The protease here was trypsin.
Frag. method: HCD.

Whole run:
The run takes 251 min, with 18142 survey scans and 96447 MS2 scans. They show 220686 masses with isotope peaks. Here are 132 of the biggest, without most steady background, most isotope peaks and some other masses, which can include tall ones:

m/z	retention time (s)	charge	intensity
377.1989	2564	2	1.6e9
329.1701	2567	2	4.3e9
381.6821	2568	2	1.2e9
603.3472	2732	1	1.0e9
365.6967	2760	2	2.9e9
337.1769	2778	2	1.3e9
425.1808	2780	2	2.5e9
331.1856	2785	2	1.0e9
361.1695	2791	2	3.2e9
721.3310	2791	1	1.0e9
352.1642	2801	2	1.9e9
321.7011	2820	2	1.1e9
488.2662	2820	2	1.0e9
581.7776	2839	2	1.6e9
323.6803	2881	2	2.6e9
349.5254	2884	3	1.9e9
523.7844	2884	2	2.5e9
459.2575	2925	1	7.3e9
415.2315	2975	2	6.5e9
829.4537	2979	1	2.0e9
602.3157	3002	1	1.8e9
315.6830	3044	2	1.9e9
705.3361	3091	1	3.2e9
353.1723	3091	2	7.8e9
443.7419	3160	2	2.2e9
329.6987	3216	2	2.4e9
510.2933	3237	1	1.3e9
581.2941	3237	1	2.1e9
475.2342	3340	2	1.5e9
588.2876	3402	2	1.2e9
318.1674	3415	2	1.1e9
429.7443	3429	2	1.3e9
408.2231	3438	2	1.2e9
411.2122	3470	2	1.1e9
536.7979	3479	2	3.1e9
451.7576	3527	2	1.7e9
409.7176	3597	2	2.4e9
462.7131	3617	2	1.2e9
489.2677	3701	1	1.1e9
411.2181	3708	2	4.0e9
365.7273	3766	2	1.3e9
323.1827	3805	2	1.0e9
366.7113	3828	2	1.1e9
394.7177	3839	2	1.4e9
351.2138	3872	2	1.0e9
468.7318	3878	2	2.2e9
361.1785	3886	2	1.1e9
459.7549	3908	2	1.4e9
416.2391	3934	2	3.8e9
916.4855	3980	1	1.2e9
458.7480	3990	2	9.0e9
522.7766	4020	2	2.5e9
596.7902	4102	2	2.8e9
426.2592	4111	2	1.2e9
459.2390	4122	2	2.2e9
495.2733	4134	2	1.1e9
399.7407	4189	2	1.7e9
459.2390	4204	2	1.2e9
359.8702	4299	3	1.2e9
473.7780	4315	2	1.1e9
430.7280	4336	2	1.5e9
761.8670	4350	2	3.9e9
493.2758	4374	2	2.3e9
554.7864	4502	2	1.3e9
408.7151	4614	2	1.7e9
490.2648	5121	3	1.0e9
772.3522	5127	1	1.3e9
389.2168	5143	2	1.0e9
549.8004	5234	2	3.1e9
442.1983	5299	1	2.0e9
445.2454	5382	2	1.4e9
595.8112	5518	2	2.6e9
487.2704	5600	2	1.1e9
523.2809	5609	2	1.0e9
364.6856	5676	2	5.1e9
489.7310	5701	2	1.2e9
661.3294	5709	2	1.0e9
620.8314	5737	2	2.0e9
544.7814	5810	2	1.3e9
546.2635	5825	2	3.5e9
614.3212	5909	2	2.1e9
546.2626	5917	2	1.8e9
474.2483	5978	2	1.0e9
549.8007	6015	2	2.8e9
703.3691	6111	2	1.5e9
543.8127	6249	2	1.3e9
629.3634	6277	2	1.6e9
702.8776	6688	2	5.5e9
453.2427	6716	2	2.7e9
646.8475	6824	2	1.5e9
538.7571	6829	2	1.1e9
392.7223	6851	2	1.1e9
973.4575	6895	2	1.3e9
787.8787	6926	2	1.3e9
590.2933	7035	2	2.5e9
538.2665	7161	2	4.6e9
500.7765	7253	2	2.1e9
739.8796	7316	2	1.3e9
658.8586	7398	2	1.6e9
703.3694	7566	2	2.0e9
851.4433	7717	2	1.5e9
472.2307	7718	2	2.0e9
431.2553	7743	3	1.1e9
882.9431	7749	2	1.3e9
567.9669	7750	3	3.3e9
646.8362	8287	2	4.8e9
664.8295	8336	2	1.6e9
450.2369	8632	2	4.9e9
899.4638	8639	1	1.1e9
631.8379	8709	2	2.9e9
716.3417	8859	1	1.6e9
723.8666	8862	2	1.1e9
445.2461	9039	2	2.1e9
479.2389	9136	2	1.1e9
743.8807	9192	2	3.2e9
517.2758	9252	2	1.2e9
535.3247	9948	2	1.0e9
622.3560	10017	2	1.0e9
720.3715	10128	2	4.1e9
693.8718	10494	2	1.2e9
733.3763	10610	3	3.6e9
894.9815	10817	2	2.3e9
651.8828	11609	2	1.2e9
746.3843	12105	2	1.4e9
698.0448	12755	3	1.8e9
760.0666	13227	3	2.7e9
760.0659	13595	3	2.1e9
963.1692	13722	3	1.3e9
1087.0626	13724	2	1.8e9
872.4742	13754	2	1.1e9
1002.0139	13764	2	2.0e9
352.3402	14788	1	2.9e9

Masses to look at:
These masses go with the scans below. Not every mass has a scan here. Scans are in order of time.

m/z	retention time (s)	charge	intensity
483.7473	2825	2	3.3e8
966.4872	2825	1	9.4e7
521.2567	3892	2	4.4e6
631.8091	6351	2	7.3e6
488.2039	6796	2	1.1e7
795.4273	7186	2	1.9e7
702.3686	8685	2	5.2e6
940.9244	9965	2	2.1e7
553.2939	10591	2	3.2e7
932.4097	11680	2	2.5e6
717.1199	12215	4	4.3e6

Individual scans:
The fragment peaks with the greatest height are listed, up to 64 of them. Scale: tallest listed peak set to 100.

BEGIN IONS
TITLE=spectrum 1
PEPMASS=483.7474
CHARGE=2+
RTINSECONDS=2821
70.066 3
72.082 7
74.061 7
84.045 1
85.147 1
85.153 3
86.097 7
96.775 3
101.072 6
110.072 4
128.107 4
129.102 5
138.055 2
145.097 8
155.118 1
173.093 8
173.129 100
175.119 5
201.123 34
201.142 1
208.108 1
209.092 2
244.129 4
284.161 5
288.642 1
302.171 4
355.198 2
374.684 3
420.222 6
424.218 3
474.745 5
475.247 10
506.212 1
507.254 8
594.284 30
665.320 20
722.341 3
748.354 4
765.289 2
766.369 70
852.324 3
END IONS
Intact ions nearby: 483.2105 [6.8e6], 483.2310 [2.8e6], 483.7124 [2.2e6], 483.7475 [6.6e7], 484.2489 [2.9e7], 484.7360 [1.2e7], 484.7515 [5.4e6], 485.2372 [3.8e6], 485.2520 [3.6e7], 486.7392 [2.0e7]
Ions assigned:
mz,ion
72.08,immonium V
74.06,a1
145.10,int(TA-CO)
173.09,int(TA)
173.13,a2
175.12,y1
201.12,b2
284.16,b3-H2O
288.64,y6-H2O++
302.17,b3
355.20,b4-H2O
374.68,y8-H2O++
420.22,y4
424.22,y9-H2O++
474.75,prec-H2O++
507.25,y5
594.28,y6
665.32,y7
748.35,y8-H2O
766.37,y8
Peptide call: TVTASSGSTR
Match confidence: near certain
Next best: n/a

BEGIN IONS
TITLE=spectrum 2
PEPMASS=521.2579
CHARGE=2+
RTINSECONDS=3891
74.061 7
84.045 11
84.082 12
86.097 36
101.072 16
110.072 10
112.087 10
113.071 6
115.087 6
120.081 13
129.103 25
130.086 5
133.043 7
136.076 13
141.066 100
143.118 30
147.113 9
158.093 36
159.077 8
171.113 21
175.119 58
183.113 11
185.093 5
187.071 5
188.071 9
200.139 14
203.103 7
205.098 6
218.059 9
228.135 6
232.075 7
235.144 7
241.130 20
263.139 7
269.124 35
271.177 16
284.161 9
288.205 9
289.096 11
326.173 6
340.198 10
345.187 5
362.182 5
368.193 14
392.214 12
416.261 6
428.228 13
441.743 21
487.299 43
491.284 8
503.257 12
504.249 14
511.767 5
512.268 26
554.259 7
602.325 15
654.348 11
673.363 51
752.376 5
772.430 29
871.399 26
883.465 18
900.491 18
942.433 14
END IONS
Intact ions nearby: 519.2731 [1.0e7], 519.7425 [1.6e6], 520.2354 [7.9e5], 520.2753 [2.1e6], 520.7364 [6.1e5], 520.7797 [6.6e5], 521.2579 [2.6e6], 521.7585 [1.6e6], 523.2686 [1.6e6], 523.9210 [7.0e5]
Ions assigned:
mz,ion
74.06,immonium T
84.08,immonium K-NH3
129.10,y1-H2O
130.09,y1-NH3
133.04,immonium C(cam)
136.08,immonium Y
143.12,a2
147.11,y1
171.11,b2
200.14,a3
228.14,b3
392.21,y4
491.28,y5
654.35,y6
871.40,y8
942.43,y9
Peptide call: VAGC(cam)YVTSGK
Match confidence: very likely
Next best: n/a

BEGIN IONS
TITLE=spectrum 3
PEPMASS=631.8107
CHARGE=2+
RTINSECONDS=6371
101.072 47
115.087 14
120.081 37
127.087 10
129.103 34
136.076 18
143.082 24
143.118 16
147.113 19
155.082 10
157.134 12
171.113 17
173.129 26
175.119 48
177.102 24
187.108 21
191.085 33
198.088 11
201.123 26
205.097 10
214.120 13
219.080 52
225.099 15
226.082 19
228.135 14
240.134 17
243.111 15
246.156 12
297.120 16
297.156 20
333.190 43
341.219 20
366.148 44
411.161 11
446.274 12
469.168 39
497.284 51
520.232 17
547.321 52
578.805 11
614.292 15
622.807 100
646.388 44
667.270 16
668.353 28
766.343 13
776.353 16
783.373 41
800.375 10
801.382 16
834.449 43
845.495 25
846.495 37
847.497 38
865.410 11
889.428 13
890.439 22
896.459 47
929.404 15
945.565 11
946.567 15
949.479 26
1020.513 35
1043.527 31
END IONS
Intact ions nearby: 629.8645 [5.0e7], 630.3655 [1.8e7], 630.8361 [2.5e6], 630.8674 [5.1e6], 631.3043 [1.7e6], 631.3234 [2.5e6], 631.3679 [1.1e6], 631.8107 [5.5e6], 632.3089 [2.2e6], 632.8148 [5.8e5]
Ions assigned:
mz,ion
101.07,a1
175.12,y1
225.10,b2-H2O
226.08,b2-NH3
243.11,b2
246.16,y2
297.12,b3-NH3
333.19,y3
411.16,b4-H2O
446.27,y4
469.17,b5-NH3
547.32,y5
622.81,prec-H2O++
646.39,y6
834.45,y8
949.48,y9
1020.51,y10
Peptide call: QNADGMVTISAR
Match confidence: near certain
Next best: n/a

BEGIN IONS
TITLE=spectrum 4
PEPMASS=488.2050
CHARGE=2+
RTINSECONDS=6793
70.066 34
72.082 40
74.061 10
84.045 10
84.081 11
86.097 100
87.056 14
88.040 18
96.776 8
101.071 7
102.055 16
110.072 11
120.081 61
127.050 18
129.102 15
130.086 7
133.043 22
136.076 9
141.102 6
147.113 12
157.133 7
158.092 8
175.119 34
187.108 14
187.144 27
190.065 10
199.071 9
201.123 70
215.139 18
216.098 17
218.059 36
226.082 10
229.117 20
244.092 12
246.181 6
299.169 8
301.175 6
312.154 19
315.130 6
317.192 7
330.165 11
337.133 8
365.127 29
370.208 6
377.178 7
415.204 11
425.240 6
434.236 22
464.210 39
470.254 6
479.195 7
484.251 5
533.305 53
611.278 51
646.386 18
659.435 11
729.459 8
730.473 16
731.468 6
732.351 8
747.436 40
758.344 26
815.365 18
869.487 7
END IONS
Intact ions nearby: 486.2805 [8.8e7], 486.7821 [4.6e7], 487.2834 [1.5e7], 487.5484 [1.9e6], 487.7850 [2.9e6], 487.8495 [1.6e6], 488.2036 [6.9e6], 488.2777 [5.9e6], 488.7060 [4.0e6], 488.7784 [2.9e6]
Ions assigned:
mz,ion
88.04,immonium D
120.08,immonium F
133.04,a1
158.09,y1-NH3
175.12,y1
190.07,a2
218.06,b2
337.13,a3
365.13,b3
377.18,y3
464.21,y4
479.20,prec-H2O++
611.28,y5
758.34,y6
815.37,y7
Peptide call: C(cam)GFFSSDR
Match confidence: near certain
Next best: n/a

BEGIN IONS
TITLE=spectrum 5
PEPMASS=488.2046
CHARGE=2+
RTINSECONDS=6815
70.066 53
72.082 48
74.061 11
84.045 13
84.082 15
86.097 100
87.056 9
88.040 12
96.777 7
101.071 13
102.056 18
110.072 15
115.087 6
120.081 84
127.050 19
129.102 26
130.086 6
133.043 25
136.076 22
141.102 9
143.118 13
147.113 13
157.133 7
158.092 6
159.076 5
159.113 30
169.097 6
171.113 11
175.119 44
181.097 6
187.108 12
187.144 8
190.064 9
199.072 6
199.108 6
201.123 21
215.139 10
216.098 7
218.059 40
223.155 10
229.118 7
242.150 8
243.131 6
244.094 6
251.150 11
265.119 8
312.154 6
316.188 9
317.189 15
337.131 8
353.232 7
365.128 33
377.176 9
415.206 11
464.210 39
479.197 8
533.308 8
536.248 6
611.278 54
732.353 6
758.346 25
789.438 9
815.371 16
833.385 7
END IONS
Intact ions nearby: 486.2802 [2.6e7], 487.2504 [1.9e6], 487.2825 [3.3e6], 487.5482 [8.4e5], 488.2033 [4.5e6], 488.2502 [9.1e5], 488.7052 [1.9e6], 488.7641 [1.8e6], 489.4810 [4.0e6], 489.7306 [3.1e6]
The same precursor as scan 4 and at about the same time. Shared peaks include scan 4's b2, b3, y1, y3, y4, y5, y6 and y7.
Ions assigned:
mz,ion
88.04,immonium D
120.08,immonium F
133.04,a1
158.09,y1-NH3
175.12,y1
190.06,a2
218.06,b2
337.13,a3
365.13,b3
377.18,y3
464.21,y4
479.20,prec-H2O++
611.28,y5
758.35,y6
815.37,y7
Peptide call: C(cam)GFFSSDR
Match confidence: near certain
Next best: n/a

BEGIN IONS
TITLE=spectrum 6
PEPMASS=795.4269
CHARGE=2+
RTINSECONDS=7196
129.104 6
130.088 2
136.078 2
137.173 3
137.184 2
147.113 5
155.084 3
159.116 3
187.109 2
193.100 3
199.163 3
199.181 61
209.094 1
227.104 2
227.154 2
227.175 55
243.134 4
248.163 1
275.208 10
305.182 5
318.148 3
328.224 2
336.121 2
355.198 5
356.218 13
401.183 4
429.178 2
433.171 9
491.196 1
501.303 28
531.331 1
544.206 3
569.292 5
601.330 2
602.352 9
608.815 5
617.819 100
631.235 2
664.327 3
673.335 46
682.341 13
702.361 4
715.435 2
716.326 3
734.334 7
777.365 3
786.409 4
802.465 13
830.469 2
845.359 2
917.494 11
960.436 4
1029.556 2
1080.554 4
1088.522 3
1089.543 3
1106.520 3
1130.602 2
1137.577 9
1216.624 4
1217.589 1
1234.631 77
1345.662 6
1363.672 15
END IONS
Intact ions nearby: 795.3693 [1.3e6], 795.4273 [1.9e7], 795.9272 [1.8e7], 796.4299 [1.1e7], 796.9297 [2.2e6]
Ions assigned:
mz,ion
130.09,y1-NH3
136.08,immonium Y
147.11,y1
199.18,a2
209.09,int(EP-H2O)
227.10,int(EP)
227.18,b2
243.13,int(IE)
275.21,y2
328.22,a3
336.12,int(GYD)
355.20,int(PEK)
356.22,b3
433.17,int(PGYD)
501.30,y4
569.29,y10++
602.35,y5
608.82,y11-H2O++
617.82,y11++
673.34,y12-H2O++
682.34,y12++
715.44,y6
802.47,y7
917.49,y8
1080.55,y9
1089.54,b10
1137.58,y10
1216.62,y11-H2O
1234.63,y11
1345.66,y12-H2O
1363.67,y12
Peptide call: LIEPGYDSLTPEKK
Match confidence: near certain
Next best: n/a

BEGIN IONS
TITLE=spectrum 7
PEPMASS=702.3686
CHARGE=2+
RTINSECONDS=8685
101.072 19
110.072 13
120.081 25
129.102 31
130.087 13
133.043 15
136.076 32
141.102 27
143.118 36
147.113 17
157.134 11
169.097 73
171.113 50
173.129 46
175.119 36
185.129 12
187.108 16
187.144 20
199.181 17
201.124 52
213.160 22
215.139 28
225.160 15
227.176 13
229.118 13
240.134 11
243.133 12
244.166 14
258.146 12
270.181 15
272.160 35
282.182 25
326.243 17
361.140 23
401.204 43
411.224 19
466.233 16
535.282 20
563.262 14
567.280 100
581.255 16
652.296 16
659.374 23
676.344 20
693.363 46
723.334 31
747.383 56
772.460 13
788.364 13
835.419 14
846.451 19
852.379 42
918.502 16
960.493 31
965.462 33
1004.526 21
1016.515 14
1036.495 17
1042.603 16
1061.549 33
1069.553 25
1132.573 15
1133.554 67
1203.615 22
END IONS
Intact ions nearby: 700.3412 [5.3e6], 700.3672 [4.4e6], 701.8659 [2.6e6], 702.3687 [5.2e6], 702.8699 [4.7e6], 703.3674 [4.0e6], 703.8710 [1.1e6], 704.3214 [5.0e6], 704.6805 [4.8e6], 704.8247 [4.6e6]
Ions assigned:
mz,ion
101.07,immonium Q
173.13,a2
175.12,y1
201.12,b2
244.17,a3
272.16,b3
563.26,y4
676.34,y5
693.36,prec-H2O++
747.38,y6
846.45,y7
960.49,y8
1061.55,y9
1132.57,y10
1203.62,y11
Peptide call: SLAATNVALQEMR
Match confidence: near certain
Next best: n/a
Probably co-isolated: GLVPAIEAADAM(ox)TK, 2+, precursor 701.87. Ions: y1 147.11, b2 171.11, b3 270.18, y4 466.23, y6 652.30, y7 723.33, y8 852.38, y9 965.46, y10 1036.50, y11 1133.55

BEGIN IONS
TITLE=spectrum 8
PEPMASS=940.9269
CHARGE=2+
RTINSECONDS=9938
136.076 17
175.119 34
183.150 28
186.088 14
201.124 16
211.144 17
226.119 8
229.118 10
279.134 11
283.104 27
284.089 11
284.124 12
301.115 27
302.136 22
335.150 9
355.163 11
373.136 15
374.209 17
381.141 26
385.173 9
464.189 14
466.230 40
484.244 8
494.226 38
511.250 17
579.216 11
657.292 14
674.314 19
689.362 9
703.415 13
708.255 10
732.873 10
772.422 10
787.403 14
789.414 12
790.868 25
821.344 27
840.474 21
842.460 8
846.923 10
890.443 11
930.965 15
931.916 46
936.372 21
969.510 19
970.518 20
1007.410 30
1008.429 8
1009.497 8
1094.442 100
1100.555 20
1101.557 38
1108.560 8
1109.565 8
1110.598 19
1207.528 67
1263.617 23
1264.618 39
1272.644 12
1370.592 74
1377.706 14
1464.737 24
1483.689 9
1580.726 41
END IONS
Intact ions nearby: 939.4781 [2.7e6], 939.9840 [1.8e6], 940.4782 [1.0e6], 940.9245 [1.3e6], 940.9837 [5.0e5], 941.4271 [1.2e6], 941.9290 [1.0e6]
Ions assigned:
mz,ion
136.08,immonium Y
175.12,y1
183.15,int(PL-CO)
186.09,b2
201.12,int(LS)
211.14,int(PL)
229.12,int(DL)
283.10,b3-H2O
284.09,b3-NH3
301.12,b3
335.15,y2
374.21,int(PLY)
381.14,b4-NH3
464.19,y3
494.23,b5-NH3
511.25,b5
579.22,y4
657.29,b6-NH3
674.31,b6
708.26,y5
787.40,b7
790.87,y13++
821.34,y6
931.92,prec-H2O++
936.37,y7
1007.41,y8
1094.44,y9
1207.53,y10
1370.59,y11
1483.69,y12
1580.73,y13
Peptide call: QGDPLYLSADLEDEC(cam)R
Match confidence: near certain
Next best: n/a

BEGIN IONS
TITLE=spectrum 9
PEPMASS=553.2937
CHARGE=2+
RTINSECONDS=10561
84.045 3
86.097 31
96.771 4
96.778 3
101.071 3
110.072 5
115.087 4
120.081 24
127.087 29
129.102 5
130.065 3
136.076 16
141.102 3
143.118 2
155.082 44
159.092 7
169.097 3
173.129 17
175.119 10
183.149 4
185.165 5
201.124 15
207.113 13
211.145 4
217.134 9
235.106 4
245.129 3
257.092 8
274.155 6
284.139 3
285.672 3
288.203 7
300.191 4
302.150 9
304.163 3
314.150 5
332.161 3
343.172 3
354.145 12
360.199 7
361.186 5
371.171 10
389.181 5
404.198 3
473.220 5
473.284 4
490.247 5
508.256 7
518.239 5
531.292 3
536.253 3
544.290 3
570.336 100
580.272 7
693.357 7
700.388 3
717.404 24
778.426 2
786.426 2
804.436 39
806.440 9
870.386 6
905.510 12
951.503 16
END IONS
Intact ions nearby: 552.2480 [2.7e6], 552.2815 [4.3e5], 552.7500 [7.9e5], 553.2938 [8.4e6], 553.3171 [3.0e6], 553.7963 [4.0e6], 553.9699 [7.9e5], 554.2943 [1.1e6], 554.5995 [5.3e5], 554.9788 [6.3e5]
Ions assigned:
mz,ion
86.10,immonium L/I
120.08,immonium F
127.09,a2
155.08,b2
175.12,y1
183.15,int(PL-CO)
207.11,int(FS-CO)
211.15,int(PL)
217.13,int(PF-CO)
235.11,int(FS)
245.13,int(PF)
274.16,a3
284.14,b3-H2O
285.67,y6++
302.15,b3
314.15,int(PFS-H2O)
332.16,int(PFS)
343.17,y4-NH3
360.20,y4
361.19,a4
371.17,b4-H2O
389.18,b4
473.28,y5
508.26,a5
518.24,b5-H2O
536.25,b5
544.29,prec-H2O++
570.34,y6
717.40,y7
786.43,y8-H2O
804.44,y8
951.50,y9
Peptide call: GPFSFPLGAGR
Match confidence: near certain
Next best: n/a

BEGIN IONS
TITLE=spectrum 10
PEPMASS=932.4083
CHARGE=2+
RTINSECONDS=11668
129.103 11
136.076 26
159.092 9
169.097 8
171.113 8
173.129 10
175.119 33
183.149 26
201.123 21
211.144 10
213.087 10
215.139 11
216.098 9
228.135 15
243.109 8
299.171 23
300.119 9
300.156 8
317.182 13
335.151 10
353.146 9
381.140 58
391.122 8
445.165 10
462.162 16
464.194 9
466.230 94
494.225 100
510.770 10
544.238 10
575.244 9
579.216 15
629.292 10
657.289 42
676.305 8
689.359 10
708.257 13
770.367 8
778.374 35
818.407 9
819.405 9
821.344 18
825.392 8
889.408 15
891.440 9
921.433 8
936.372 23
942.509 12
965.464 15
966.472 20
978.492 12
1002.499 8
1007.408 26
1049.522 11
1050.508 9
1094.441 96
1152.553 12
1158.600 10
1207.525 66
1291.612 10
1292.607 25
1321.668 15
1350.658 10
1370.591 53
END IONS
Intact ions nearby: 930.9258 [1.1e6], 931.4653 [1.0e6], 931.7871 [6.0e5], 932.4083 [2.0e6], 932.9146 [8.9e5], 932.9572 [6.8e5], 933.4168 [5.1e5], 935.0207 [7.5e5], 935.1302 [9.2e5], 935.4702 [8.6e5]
Against scan 8, the neutral mass is about 17.04 Da lighter. The peaks in common include that scan's y4, y5, y6, y7, y8, y9, y10 and y11. Shifted by that mass: that scan's b5 to 494.23, b6 to 657.29, b7 to 770.37.
Ions assigned:
mz,ion
136.08,immonium Y
173.13,int(LS-CO)
175.12,y1
183.15,int(PL-CO)
201.12,int(LS)
211.14,int(PL)
213.09,int(DP)
300.16,int(ADL)
335.15,y2
353.15,a4
381.14,b4
464.19,y3
466.23,a5
494.23,b5
579.22,y4
629.29,a6
657.29,b6
708.26,y5
770.37,b7
821.34,y6
936.37,y7
1007.41,y8
1094.44,y9
1207.53,y10
1370.59,y11
Peptide call: (pyro)-QGDPLYLSADLEDEC(cam)R
Match confidence: near certain
Next best: n/a

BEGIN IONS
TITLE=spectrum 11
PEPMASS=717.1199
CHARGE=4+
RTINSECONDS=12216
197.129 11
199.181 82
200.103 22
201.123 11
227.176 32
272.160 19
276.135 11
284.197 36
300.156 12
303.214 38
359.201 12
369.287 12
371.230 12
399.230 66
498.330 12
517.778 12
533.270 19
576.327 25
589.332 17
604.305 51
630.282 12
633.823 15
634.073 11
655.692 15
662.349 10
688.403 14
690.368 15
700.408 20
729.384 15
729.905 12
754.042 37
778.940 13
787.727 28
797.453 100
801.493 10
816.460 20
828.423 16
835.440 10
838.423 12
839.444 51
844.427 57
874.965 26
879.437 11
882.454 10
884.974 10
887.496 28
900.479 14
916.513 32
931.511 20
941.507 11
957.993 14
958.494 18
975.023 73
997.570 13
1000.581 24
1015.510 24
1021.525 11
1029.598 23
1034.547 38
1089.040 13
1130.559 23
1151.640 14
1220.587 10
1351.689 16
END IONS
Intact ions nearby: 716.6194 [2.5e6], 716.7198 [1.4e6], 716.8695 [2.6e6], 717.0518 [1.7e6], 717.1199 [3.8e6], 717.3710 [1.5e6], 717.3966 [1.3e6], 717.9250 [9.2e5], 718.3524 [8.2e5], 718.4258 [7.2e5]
Ions assigned:
mz,ion
199.18,a2
227.18,b2
284.20,b3
300.16,int(LAD)
303.21,y2
359.20,y6++
533.27,y4
604.31,y5
778.94,y14++
816.46,y7
887.50,y8
900.48,y17++
957.99,y18++
958.49,y18++ iso1
1000.58,y9
1015.51,y19++
1089.04,y20++
Peptide call: IIGIMC(cam)FDDGGEVDDKVIAVLADDKR at M+1
Match confidence: very likely
Next best: n/a

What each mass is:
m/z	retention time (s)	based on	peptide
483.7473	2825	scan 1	TVTASSGSTR
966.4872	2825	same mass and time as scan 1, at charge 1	TVTASSGSTR
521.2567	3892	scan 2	VAGC(cam)YVTSGK
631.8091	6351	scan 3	QNADGMVTISAR
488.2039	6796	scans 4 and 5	C(cam)GFFSSDR
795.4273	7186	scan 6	LIEPGYDSLTPEKK
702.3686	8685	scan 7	SLAATNVALQEMR
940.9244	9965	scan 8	QGDPLYLSADLEDEC(cam)R
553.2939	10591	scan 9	GPFSFPLGAGR
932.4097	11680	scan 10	(pyro)-QGDPLYLSADLEDEC(cam)R
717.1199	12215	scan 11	IIGIMC(cam)FDDGGEVDDKVIAVLADDKR at M+1